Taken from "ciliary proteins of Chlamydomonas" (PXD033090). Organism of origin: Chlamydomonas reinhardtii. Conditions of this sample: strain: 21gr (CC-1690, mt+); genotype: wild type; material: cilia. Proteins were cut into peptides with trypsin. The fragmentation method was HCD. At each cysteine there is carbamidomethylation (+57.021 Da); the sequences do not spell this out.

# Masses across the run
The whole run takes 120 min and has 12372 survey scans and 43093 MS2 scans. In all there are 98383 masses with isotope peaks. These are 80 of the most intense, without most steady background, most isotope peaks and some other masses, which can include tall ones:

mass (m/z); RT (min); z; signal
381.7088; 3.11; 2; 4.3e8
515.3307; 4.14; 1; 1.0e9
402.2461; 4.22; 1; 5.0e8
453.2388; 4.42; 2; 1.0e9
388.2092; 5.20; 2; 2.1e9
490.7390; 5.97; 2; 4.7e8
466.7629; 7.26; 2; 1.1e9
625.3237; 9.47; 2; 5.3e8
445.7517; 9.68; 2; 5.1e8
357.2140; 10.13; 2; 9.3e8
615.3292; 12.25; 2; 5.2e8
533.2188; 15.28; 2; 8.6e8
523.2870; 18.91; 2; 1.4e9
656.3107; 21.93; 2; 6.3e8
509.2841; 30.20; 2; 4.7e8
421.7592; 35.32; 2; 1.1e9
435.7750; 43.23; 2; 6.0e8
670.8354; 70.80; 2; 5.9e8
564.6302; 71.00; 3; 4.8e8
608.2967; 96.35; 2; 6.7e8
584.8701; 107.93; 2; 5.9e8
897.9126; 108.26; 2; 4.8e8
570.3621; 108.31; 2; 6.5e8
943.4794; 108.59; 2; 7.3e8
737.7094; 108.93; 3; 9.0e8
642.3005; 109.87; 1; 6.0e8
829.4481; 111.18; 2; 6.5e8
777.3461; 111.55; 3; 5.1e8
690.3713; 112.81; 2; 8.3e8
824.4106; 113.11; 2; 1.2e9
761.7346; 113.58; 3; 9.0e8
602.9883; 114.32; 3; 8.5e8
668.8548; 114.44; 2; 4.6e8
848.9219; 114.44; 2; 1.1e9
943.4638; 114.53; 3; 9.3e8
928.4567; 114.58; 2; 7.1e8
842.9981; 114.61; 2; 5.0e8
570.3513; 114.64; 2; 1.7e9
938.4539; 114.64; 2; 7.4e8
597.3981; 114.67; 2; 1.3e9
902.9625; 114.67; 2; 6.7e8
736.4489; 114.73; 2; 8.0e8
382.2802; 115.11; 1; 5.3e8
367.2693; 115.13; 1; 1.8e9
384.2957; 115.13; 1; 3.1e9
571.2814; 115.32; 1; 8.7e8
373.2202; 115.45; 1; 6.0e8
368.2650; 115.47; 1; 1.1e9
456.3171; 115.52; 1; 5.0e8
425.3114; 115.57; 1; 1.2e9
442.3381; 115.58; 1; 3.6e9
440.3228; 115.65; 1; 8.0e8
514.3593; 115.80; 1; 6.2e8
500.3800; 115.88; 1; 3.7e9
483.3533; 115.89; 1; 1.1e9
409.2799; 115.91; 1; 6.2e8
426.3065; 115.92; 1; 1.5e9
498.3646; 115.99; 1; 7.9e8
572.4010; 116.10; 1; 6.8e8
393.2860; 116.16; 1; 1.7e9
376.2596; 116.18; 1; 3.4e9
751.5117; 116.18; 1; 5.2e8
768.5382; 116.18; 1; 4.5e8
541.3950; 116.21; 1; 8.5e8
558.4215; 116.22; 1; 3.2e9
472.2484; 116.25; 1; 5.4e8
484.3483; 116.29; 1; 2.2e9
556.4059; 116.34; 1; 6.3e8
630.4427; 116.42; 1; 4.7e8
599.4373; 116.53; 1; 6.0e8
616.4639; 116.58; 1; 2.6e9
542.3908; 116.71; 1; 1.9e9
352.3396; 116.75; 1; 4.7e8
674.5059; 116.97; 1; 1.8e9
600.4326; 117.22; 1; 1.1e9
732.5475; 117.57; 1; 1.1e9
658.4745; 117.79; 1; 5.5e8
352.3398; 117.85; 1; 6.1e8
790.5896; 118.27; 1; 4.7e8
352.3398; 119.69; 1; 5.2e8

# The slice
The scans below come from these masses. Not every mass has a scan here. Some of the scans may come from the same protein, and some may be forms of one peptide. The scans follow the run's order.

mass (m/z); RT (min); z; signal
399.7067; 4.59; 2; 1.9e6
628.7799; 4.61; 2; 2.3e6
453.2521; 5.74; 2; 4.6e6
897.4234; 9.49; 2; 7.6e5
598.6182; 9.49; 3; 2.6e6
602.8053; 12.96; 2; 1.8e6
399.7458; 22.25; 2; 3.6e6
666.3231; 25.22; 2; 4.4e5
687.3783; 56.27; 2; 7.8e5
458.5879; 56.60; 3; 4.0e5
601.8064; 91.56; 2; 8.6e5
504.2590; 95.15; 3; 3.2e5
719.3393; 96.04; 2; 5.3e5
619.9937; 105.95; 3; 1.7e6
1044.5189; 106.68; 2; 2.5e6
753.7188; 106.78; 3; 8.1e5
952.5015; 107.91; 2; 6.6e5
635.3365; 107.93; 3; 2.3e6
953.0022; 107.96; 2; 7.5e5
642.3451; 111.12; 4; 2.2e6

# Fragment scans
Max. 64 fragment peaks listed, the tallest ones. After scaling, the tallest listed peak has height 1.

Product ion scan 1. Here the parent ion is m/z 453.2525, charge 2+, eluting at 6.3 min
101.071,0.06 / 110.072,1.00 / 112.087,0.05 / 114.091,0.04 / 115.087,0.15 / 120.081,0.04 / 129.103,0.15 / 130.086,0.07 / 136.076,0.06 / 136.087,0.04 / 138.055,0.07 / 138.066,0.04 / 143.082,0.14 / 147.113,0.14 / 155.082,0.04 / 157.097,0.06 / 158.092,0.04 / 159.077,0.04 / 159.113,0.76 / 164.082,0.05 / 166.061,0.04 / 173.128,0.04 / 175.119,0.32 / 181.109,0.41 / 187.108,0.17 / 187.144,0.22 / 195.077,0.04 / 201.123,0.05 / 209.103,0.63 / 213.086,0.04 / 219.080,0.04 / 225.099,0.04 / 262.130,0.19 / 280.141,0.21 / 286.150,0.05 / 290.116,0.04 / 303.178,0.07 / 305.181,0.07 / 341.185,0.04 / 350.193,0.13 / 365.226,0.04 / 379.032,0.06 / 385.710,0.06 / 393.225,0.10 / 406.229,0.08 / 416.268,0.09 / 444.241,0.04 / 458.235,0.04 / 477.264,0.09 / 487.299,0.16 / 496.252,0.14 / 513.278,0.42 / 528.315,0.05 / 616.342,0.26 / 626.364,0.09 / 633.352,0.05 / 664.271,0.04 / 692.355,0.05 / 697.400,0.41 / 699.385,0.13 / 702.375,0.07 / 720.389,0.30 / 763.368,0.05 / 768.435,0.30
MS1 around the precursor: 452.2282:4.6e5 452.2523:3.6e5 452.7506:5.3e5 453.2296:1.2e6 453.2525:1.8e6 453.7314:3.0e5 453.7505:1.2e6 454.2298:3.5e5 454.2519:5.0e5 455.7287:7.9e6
Likeliest peptide: HAALPPGSR
Confidence in the match: 99%
Peak annotations: immonium H 110.072, b2+ 209.103, y5+ 513.278, y7+ 697.400, a2+ 181.109, y1+ 175.119, y8+ 768.435, b3+ 280.141, b3-H2O+ 262.130, internal AA-CO 115.087, y5-NH3+ 496.252, internal AA 143.082, b4+ 393.225, y6+ 626.364, immonium R-NH3 112.087, y1-NH3+ 158.092, precursor-H2O++ 444.241, internal PG 155.082

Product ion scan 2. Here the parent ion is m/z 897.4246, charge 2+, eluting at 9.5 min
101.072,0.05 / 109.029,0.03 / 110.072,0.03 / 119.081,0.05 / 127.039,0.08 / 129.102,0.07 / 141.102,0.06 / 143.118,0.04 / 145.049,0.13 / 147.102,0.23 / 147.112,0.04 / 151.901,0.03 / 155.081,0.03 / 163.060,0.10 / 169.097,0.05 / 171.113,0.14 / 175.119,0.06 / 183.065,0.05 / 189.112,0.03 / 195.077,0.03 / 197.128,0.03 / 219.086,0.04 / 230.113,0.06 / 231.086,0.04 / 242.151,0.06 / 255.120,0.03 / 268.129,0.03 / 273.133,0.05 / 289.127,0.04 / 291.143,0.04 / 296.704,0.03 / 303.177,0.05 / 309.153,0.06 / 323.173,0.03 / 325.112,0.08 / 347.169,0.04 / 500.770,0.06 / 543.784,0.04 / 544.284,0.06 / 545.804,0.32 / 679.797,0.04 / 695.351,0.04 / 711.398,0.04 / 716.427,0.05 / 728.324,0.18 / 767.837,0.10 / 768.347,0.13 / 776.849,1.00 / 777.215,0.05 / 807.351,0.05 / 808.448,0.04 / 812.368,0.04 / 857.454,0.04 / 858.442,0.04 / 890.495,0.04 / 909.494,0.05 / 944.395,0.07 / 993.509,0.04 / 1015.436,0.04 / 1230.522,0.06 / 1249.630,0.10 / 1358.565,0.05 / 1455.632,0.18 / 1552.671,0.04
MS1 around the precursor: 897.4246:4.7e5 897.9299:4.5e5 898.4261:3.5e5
Likeliest peptide: VAAPPGANTAHTNCEGAR
Confidence in the match: 99%
Peak annotations: y15++ 776.849, y14++ 728.324, y14+ 1455.632, b2+ 171.113, y15-NH3++ 768.347, y15-H2O++ 767.837, y8+ 944.395, b3+ 242.151, y1+ 175.119, internal AP-CO 141.102, y11+ 1230.522, y3+ 303.177, y7+ 807.351, internal AP 169.097, y13+ 1358.565, y13++ 679.797, y9+ 1015.436, y15+ 1552.671, y16++ 812.368, a2+ 143.118, internal PG 155.081, immonium H 110.072, internal APPG 323.173

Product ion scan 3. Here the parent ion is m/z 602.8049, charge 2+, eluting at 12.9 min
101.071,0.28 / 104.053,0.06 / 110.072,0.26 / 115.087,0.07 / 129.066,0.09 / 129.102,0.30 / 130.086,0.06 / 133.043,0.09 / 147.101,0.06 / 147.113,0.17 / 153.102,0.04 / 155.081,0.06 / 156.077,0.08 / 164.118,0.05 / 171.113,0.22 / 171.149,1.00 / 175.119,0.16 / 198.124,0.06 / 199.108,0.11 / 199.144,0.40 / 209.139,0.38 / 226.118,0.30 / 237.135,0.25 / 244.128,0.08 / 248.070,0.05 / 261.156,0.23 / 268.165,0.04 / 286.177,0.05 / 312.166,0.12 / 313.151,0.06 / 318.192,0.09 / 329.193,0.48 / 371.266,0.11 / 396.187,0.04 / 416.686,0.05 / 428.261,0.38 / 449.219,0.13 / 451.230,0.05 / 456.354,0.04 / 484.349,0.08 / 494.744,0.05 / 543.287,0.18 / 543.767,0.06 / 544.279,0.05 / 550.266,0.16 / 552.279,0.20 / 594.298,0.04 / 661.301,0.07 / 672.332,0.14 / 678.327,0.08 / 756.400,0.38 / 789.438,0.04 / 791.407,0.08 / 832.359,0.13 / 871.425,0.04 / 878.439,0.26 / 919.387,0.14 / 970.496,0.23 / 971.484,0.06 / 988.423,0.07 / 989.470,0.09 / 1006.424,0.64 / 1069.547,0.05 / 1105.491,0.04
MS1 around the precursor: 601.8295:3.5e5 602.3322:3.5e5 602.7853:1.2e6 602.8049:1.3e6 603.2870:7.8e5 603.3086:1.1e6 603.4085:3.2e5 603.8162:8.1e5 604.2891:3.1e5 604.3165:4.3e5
Likeliest peptide: TPQSLQTGMNK
Confidence in the match: 99%
Peak annotations: y1-H2O+ 129.102, immonium Q 101.071, y8+ 878.439, y2+ 261.156, a2+ 171.113, y10++ 552.279, y1+ 147.113, y5+ 550.266, y4+ 449.219, b2+ 199.108, y9-NH3+ 989.470, y2-NH3+ 244.128, y6+ 678.327, y7+ 791.407, y6-NH3+ 661.301, y10-NH3++ 543.767, y1-NH3+ 130.086, immonium M 104.053, internal PQS 313.151, y9-H2O++ 494.744, b4-H2O+ 396.187
Probable co-eluting peptide: VVSSCEDVPGR (2+), giving y1+ 175.119, b2+ 199.144, b3+ 286.177, y3+ 329.193, y4+ 428.261, y5+ 543.287, y6+ 672.332, y7+ 832.359, y9+ 1006.424, y10+ 1105.491

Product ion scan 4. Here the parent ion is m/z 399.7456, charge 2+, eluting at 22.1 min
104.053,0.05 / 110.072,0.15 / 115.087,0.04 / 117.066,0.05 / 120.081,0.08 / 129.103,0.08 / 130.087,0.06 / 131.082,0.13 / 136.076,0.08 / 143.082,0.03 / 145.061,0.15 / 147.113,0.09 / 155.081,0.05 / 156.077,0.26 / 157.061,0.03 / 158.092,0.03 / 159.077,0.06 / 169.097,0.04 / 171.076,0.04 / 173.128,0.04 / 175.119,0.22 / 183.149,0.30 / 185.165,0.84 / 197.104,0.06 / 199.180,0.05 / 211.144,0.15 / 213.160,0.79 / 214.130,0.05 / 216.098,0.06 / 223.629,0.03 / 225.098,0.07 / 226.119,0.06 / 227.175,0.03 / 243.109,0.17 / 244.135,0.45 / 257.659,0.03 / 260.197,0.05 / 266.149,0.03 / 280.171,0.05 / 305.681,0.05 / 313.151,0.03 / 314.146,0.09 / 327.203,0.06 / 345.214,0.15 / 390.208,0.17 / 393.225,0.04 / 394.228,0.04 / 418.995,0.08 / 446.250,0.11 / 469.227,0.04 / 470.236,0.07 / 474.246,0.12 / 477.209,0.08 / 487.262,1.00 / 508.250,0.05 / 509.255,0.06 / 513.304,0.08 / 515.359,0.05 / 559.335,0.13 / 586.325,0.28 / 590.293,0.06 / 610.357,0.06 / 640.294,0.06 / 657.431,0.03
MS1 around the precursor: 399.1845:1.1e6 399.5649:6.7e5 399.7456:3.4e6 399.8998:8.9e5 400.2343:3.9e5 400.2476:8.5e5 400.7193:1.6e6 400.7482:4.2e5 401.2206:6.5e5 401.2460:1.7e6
Likeliest peptide: LVVPGASR
Confidence in the match: 95%
Peak annotations: y5+ 487.262, a2+ 185.165, b2+ 213.160, y5++ 244.135, y6+ 586.325, y1+ 175.119, y4+ 390.208, internal AS-CO 131.082, y5-NH3+ 470.236, internal GAS 216.098, internal PGA 226.119, internal AS 159.077, internal PG 155.081, y1-NH3+ 158.092, internal PGAS 313.151

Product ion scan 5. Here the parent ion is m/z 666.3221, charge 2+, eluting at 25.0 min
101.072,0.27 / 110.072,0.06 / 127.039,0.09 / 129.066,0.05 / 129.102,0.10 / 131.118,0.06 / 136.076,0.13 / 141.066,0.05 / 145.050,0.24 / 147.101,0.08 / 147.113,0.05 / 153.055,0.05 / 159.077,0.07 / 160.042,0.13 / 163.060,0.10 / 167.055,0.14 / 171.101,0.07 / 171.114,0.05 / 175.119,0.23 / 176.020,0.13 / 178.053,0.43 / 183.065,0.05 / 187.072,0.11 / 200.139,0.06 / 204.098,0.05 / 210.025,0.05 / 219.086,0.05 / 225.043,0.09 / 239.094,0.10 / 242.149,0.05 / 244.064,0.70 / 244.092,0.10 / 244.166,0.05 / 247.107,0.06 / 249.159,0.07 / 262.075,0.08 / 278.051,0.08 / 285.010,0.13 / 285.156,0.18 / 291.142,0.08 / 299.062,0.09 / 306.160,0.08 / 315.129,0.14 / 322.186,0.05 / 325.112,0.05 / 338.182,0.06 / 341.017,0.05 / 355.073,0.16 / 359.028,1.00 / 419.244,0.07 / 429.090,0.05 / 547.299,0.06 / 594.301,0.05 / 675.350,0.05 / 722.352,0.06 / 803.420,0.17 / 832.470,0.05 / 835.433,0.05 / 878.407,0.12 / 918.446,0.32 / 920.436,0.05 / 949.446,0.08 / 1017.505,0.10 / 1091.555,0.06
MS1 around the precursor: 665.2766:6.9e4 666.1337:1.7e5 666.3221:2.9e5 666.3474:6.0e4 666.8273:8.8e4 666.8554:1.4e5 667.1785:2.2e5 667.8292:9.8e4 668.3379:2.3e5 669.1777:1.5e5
Likeliest peptide: ADQVDQQQLMR
Confidence in the match: 99%
Peak annotations: y7+ 918.446, immonium Q 101.072, y1+ 175.119, y6+ 803.420, b3+ 315.129, b2+ 187.072, y8+ 1017.505, y2+ 306.160, a2+ 159.077, y3+ 419.244, y4+ 547.299, y5++ 338.182

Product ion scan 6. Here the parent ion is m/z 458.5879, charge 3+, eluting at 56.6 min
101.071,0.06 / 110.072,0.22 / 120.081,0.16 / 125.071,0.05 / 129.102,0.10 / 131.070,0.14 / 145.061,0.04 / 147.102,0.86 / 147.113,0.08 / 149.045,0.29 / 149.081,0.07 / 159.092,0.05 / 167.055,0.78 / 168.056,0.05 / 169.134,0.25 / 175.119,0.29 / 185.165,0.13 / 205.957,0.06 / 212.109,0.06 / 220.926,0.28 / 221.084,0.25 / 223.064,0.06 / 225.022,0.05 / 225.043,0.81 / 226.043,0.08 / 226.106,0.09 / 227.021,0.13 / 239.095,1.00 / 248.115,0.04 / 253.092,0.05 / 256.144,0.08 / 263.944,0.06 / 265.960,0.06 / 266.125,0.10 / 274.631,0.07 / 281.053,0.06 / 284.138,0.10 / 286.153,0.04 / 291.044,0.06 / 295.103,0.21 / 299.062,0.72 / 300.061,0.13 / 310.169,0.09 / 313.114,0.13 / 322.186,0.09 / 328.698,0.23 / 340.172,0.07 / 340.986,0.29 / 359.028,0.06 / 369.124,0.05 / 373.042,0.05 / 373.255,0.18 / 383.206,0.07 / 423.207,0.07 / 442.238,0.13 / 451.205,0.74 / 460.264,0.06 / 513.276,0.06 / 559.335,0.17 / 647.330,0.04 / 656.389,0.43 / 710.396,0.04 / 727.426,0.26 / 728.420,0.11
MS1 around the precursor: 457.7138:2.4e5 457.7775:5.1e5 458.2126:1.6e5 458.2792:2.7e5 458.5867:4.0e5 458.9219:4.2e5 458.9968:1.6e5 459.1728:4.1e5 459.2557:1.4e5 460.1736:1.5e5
Likeliest peptide: HQGQPVAPWVVR
Confidence in the match: 99%
Peak annotations: b4+ 451.205, y5+ 656.389, y1+ 175.119, y6+ 727.426, y5++ 328.698, immonium H 110.072, y3+ 373.255, y4+ 559.335, b2+ 266.125, b4++ 226.106, internal PWV 383.206, a4+ 423.207, b5++ 274.631, immonium Q 101.071, immonium W 159.092, b2-H2O+ 248.115, y6-NH3+ 710.396, b6+ 647.330

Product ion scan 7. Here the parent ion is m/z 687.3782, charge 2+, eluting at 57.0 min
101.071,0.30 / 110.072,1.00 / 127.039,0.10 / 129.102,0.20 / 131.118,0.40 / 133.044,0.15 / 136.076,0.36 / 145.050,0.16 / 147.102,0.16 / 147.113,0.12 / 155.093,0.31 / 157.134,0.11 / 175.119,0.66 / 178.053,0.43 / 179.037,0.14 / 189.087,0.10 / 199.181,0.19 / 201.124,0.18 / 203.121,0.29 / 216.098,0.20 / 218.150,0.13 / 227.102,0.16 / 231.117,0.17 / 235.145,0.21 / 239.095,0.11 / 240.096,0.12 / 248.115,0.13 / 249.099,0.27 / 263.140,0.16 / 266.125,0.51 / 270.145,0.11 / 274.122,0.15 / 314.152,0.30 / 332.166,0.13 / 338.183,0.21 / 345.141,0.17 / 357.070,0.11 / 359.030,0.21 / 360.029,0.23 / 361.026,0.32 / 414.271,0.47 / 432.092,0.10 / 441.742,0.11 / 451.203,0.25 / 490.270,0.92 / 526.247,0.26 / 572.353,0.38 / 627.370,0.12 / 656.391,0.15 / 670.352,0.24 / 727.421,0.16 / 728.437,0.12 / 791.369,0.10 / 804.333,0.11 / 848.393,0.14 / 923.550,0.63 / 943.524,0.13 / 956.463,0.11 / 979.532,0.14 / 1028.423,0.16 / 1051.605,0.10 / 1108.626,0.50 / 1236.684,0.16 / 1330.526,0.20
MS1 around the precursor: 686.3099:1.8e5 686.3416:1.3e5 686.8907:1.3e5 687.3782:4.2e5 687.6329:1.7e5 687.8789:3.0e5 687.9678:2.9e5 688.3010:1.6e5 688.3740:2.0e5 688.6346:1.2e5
Same neutral mass as scan 6, in a different charge state and at about the same time. Recurring here: that scan's b2+, b4+, y1+, y5+ and y6+.
Likeliest peptide: HQGQPVAPWVVR
Confidence in the match: 99%
Peak annotations: immonium H 110.072, y1+ 175.119, y8+ 923.550, b2+ 266.125, y10+ 1108.626, immonium Q 101.071, b2-NH3+ 249.099, b4+ 451.203, y6+ 727.421, y11+ 1236.684, y5+ 656.391, b2-H2O+ 248.115, y9+ 1051.605

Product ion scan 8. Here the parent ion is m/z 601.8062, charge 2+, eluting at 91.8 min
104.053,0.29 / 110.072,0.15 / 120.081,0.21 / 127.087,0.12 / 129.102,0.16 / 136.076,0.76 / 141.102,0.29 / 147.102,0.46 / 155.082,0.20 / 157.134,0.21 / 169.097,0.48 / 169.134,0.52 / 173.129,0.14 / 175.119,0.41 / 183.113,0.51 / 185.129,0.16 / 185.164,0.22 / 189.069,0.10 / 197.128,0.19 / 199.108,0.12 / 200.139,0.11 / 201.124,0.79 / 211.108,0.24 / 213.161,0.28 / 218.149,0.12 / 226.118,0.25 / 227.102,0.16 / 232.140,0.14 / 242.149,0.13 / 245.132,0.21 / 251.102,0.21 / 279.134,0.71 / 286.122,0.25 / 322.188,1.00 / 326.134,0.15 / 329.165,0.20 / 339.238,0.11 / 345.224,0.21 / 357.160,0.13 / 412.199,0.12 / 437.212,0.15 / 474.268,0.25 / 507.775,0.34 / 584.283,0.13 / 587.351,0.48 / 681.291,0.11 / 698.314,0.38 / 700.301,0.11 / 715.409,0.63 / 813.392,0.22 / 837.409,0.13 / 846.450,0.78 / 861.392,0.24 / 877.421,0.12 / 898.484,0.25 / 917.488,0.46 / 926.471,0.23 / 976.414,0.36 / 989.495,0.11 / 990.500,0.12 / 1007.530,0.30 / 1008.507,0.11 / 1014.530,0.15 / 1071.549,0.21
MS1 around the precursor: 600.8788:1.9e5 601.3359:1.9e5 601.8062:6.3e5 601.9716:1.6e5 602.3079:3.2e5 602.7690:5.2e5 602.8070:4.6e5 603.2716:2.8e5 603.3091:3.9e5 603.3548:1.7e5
Likeliest peptide: MGPAMQLELGR
Confidence in the match: 99%
Peak annotations: y7+ 846.450, y6+ 715.409, y5+ 587.351, y8+ 917.488, y1+ 175.119, y9++ 507.775, immonium M 104.053, internal GPA 226.118, y4+ 474.268, b3+ 286.122, y3+ 345.224, a4+ 329.165, y2+ 232.140, b4+ 357.160, b2+ 189.069
Probable co-eluting peptide: EVDYNFDFR (2+), giving y2+ 322.188, y3+ 437.212, y4+ 584.283, y6+ 861.392, y7+ 976.414

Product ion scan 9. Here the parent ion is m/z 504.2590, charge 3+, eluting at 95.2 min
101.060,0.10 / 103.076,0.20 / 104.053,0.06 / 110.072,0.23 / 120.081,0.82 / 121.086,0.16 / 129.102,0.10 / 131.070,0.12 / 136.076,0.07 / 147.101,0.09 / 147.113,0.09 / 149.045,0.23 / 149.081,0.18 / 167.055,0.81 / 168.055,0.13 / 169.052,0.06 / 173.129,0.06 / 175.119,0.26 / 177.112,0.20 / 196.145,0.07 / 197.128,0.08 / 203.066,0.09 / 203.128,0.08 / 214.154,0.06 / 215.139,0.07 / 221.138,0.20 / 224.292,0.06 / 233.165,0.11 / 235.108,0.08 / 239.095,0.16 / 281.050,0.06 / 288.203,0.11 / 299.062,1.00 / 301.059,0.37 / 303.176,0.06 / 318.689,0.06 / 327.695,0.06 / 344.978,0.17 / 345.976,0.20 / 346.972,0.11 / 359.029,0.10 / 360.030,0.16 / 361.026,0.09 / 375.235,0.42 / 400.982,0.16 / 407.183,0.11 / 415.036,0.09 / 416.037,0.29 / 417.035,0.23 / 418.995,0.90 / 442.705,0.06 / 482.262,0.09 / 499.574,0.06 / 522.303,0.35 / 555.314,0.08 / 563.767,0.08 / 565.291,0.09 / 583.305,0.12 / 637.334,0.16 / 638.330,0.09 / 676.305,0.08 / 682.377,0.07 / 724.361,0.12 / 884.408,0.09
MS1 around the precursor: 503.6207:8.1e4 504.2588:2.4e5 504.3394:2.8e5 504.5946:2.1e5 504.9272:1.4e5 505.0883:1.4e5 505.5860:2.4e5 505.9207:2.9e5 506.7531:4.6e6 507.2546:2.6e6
Likeliest peptide: none found

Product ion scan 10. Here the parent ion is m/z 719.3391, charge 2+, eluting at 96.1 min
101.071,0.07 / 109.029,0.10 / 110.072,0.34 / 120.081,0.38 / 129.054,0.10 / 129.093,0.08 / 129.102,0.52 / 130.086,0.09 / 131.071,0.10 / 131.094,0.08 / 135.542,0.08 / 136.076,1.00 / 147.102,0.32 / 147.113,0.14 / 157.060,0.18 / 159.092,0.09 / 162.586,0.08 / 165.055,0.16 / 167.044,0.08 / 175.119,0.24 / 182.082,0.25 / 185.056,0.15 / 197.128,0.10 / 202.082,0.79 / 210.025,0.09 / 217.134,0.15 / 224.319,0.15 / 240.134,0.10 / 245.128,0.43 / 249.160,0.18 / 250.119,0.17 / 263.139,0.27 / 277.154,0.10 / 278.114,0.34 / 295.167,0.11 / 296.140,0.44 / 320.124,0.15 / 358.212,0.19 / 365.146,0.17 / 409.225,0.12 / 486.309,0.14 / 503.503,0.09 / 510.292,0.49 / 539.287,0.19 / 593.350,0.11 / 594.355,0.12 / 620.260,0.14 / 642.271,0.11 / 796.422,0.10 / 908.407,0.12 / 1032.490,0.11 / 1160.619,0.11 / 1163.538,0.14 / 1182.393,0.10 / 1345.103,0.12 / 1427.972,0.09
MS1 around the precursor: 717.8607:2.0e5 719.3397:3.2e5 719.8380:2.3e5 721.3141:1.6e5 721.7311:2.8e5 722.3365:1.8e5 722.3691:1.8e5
Likeliest peptide: SNYNYEKPFLY
Confidence in the match: 99%
Peak annotations: immonium Y 136.076, b2+ 202.082, immonium F 120.081, y1+ 182.082, y4+ 539.287, internal PFL 358.212, b3+ 365.146, b2-NH3+ 185.056, internal KPFL 486.309, y2+ 295.167, y6+ 796.422, y2-H2O+ 277.154

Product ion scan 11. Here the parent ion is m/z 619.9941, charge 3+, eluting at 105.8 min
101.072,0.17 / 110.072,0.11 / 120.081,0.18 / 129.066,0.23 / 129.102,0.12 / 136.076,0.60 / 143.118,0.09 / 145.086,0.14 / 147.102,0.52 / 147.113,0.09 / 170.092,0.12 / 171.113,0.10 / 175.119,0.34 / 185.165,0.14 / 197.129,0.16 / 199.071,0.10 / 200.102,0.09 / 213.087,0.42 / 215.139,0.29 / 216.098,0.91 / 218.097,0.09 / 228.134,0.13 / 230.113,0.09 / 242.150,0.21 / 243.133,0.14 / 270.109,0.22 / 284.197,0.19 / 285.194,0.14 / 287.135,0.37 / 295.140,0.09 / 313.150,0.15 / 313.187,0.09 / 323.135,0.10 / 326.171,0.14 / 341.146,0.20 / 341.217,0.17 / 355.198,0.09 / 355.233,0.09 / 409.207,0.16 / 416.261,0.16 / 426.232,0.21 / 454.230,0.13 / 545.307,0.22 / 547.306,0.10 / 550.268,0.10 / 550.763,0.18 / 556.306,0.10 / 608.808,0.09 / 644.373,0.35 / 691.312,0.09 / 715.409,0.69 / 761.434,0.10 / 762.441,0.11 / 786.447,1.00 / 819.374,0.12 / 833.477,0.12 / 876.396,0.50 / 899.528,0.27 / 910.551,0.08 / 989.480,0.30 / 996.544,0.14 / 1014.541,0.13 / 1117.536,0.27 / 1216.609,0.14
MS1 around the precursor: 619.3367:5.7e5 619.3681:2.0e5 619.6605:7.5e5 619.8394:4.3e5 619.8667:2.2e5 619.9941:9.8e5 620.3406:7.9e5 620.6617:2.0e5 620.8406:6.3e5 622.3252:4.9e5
Likeliest peptide: TNAAGILVQLGGAHESYR picked at isotope +1
Confidence in the match: 99%
Peak annotations: b2+ 216.098, immonium Y 136.076, y8+ 876.396, b3+ 287.135, y1+ 175.119, y9+ 989.480, y10+ 1117.536, b3-NH3+ 270.109, internal AGI 242.150, b4-NH3+ 341.146, internal GIL 284.197, y10-NH3++ 550.763, immonium Q 101.072, internal LVQ 341.217, y11+ 1216.609, internal LGG 228.134, y7+ 819.374, immonium H 110.072, y10-H2O++ 550.268, b2-NH3+ 199.071, y5+ 691.312, y11++ 608.808, internal AAG 200.102, internal AGIL 355.233, internal AAGI 313.187

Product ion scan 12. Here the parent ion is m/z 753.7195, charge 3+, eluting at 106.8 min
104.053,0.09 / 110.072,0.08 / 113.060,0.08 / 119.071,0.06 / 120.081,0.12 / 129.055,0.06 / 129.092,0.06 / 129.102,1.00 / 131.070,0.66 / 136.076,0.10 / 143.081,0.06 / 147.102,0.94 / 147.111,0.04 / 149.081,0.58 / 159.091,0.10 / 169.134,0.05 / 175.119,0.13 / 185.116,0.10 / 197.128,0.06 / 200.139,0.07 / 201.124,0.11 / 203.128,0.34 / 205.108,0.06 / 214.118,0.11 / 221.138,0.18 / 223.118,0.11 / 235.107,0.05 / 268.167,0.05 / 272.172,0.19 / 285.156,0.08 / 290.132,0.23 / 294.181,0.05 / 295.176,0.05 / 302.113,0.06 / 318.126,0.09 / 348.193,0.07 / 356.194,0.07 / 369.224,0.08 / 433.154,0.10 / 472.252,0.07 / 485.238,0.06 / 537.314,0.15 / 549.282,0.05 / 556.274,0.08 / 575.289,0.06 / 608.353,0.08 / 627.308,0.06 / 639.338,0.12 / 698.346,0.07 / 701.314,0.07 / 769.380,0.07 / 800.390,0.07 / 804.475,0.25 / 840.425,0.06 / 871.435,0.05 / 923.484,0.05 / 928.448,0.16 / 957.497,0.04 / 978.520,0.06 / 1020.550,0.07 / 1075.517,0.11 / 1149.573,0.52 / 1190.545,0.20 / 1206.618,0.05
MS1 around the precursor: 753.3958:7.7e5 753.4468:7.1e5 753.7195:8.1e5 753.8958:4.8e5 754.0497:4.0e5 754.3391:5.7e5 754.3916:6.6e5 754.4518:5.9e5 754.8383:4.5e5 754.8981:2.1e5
Likeliest peptide: AAAAAEAAAAAAAAGESEPVAPAPPR
Confidence in the match: 99%
Peak annotations: y11+ 1149.573, y8+ 804.475, y2+ 272.172, y5+ 537.314, y1+ 175.119, b3+ 214.118, y3++ 185.116, y3+ 369.224, b7+ 556.274, b4+ 285.156, y6+ 608.353, b5+ 356.194, b9+ 698.346, b10+ 769.380, y10+ 1020.550, b8+ 627.308, b2+ 143.081, b11+ 840.425, b6+ 485.238, y12+ 1206.618, internal PVA 268.167
Probable co-eluting peptide: MWDFGAVNDAEPR (2+), giving b2+ 318.126, b3+ 433.154, y4+ 472.252, y7+ 800.390, y9+ 928.448, y10+ 1075.517, y11+ 1190.545

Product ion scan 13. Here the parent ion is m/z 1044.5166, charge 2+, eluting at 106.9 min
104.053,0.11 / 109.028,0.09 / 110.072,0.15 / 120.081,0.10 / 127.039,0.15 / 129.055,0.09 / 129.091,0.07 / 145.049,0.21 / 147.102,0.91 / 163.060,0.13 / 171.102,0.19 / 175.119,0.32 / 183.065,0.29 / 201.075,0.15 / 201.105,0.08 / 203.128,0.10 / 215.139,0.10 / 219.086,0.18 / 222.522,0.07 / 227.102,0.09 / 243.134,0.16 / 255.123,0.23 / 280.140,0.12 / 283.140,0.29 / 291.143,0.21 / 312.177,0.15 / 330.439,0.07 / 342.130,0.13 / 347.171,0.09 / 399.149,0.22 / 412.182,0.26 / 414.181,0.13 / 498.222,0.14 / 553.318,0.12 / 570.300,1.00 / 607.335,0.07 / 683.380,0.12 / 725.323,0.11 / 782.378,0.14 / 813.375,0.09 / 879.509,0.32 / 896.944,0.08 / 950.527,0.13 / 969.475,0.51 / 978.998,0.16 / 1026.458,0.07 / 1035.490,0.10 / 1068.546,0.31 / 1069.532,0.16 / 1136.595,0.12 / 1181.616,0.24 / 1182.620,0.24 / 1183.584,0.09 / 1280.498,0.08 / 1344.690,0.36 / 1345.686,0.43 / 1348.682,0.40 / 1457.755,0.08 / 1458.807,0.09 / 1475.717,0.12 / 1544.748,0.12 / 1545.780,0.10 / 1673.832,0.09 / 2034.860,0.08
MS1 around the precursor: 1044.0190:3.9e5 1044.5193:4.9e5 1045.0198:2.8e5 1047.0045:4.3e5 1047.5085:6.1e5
Likeliest peptide: EIVGPEDPDGEAPVLPGGPSR
Confidence in the match: 90%
Peak annotations: y6+ 570.300, y14+ 1348.682, y1+ 175.119, y9+ 879.509, internal GPED 399.149, b2+ 243.134, y10+ 950.527, internal PED 342.130, y7+ 683.380, y12+ 1136.595, a2+ 215.139, precursor-H2O++ 1035.490
Probable co-eluting peptide: MPGQESIYLVGTEEGAIHR (2+), giving y2+ 312.177, b4+ 414.181, y5+ 553.318, y9+ 969.475, y10+ 1068.546, y12+ 1344.690

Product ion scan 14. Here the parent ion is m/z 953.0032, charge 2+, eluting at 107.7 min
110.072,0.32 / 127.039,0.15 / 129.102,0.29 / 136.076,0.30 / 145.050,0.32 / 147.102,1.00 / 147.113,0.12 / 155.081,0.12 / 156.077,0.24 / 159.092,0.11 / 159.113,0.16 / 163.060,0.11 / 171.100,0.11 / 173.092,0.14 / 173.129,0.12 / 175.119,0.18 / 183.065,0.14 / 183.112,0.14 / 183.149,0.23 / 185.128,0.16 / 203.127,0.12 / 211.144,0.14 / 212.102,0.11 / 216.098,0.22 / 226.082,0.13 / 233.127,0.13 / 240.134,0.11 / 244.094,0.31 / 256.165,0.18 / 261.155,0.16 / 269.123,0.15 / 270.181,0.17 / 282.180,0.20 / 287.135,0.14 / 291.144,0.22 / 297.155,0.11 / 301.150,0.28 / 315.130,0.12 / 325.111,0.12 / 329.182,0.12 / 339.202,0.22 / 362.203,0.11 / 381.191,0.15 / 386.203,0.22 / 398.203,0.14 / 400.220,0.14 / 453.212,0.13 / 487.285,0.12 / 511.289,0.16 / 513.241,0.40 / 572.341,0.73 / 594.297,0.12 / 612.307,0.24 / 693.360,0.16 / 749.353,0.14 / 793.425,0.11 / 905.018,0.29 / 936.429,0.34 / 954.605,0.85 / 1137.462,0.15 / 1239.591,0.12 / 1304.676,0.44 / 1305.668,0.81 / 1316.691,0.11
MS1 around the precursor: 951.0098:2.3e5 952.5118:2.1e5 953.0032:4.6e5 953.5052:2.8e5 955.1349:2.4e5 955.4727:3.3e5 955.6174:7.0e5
Likeliest peptide: VTAGASIPGYYLVVHDNK picked at isotope +1
Confidence in the match: 90%
Peak annotations: y11+ 13C 1305.668, y11+ 1304.676, y4+ 513.241, immonium H 110.072, immonium Y 136.076, y1-H2O+ 129.102, y5+ 612.307, y2+ 261.155, y6-H2O+ 693.360, b2-H2O+ 183.112, b5+ 400.220, y5-H2O+ 594.297, y1+ 147.113, a2+ 173.129, b4+ 329.182

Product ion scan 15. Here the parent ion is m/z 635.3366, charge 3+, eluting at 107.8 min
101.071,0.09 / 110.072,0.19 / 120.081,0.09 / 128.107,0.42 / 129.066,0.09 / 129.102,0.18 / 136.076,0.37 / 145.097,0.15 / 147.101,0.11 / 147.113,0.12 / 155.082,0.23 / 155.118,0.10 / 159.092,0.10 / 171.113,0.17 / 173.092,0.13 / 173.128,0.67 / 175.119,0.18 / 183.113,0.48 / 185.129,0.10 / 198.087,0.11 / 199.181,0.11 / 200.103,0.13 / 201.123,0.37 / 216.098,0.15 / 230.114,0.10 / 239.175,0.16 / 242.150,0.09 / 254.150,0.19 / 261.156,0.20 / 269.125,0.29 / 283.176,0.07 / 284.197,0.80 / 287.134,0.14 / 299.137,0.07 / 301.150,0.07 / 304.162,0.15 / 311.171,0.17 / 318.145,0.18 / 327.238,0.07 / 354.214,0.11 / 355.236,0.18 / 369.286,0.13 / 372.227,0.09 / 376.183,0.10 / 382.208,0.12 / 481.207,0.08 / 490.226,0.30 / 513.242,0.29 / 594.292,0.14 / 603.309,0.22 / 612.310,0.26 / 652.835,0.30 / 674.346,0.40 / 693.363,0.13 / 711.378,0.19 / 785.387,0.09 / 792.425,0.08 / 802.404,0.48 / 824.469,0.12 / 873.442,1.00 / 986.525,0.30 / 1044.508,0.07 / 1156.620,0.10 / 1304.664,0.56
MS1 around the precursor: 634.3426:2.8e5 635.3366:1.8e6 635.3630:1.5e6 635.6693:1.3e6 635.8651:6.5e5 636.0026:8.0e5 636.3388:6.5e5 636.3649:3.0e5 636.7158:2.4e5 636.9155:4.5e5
Likeliest peptide: VTAGASIPGYYLVVHDNK
Confidence in the match: 99%
Peak annotations: a2+ 173.128, y11+ 1304.664, b2-H2O+ 183.113, b2+ 201.123, immonium Y 136.076, y11++ 652.835, y4+ 513.242, y5+ 612.310, y2+ 261.156, y6+ 711.378, immonium H 110.072, b3-H2O+ 254.150, internal PGY 318.145, y1-H2O+ 129.102, b4-H2O+ 311.171, internal GAS 216.098, internal AGAS 287.134, internal PGYYL 594.292, internal AGA 200.103, y6-H2O+ 693.363, y7+ 824.469, y1+ 147.113, b5-H2O+ 382.208, internal GAS-H2O 198.087, internal TAG 230.114, y3+ 376.183, internal PGYY 481.207, internal TAGA 301.150
Probable co-eluting peptide: LGLIAQALGEER (2+), giving b2+ 171.113, y1+ 175.119, b3+ 284.197, y2+ 304.162, y4+ 490.226, y5+ 603.309, y6+ 674.346, y7+ 802.404, y8+ 873.442, y9+ 986.525

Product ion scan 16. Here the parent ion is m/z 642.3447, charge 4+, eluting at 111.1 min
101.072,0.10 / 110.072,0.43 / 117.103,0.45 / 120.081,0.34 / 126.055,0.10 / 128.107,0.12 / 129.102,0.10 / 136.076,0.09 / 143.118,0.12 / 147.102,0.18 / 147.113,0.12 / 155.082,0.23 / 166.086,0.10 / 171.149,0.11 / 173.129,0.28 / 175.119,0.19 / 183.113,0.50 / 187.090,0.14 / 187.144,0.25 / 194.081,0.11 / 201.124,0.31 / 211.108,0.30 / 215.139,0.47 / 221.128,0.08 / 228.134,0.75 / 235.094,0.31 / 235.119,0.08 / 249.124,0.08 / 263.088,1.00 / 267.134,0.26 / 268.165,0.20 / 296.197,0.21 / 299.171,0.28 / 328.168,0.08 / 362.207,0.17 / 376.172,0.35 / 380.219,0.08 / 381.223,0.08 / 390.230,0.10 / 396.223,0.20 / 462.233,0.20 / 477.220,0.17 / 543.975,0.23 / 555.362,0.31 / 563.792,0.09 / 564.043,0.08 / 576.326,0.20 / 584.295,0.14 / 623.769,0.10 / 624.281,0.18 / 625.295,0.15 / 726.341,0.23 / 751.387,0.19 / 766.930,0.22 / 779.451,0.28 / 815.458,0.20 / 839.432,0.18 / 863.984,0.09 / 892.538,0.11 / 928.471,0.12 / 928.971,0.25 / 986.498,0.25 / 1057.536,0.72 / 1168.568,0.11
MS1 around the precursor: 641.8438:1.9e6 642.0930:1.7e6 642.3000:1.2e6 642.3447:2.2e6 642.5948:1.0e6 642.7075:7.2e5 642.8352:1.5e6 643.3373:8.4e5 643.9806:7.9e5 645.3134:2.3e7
Likeliest peptide: VTLPGIQPHDEAEDGILHSPAVLR picked at isotope +2
Confidence in the match: 90%
Peak annotations: b2-H2O+ 183.113, immonium H 110.072, y5+ 555.362, b2+ 201.124, internal GIQ 299.171, y7+ 779.451, a2+ 173.129, y17++ 13C 928.971, b3-H2O+ 296.197, internal LPG 268.165, internal PGIQ 396.223, y1+ 175.119, y17++ 928.471, y8+ 892.538, y7++ 390.230, immonium Q 101.072, y7-H2O++ 381.223

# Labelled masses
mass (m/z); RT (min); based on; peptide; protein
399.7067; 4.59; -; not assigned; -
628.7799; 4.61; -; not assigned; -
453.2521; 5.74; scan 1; HAALPPGSR; EF-hand domain-containing protein (A0A2K3CXT1)
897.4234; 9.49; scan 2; VAAPPGANTAHTNCEGAR; Uncharacterized protein (A0A2K3CTU9)
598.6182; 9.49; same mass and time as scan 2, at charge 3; VAAPPGANTAHTNCEGAR; Uncharacterized protein (A0A2K3CTU9)
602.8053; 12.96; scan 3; TPQSLQTGMNK; Uncharacterized protein (A0A2K3DFI2)
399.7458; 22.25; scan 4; LVVPGASR; EF-hand domain-containing protein (A0A2K3CXT1)
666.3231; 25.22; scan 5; ADQVDQQQLMR; Uncharacterized protein (A0A2K3DMQ6)
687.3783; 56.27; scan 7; HQGQPVAPWVVR; Uncharacterized protein (A0A2K3CTU9)
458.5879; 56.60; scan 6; HQGQPVAPWVVR; Uncharacterized protein (A0A2K3CTU9)
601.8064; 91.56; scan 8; MGPAMQLELGR; Uncharacterized protein (A0A2K3DF11)
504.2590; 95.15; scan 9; not assigned; -
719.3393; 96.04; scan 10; SNYNYEKPFLY; GTP-binding nuclear protein (A8IRX5)
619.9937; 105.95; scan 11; TNAAGILVQLGGAHESYR picked at isotope +1; Uncharacterized protein (A0A2K3DF11)
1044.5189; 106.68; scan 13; EIVGPEDPDGEAPVLPGGPSR; Uncharacterized protein (A0A2K3DF11)
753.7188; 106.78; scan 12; AAAAAEAAAAAAAAGESEPVAPAPPR; Uncharacterized protein (A0A2K3DF11)
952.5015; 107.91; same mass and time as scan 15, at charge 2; VTAGASIPGYYLVVHDNK; Uncharacterized protein (A0A2K3CTU9)
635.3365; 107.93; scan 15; VTAGASIPGYYLVVHDNK; Uncharacterized protein (A0A2K3CTU9)
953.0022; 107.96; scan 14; VTAGASIPGYYLVVHDNK picked at isotope +1; Uncharacterized protein (A0A2K3CTU9)
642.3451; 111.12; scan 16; VTLPGIQPHDEAEDGILHSPAVLR picked at isotope +2; EF-hand domain-containing protein (A0A2K3CXT1)

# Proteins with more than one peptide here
- Scans 1, 4 and 16: 3 peptides of EF-hand domain-containing protein (CHLRE_14g618750v5, A0A2K3CXT1). These scans cover residues 593-601, 825-848 and 884-891 of its 1138 residues.
- Scans 2, 6, 7, 14 and 15: 3 peptides of Uncharacterized protein (CHLRE_16g665850v5, A0A2K3CTU9). These scans cover residues 44-61, 145-162 and 181-192 of its 424 residues.
- Scans 8, 11, 12 and 13: 4 peptides of Uncharacterized protein (CHLRE_09g400923v5, A0A2K3DF11). These scans cover residues 483-500, 669-679, 873-893 and 933-958 of its 1039 residues.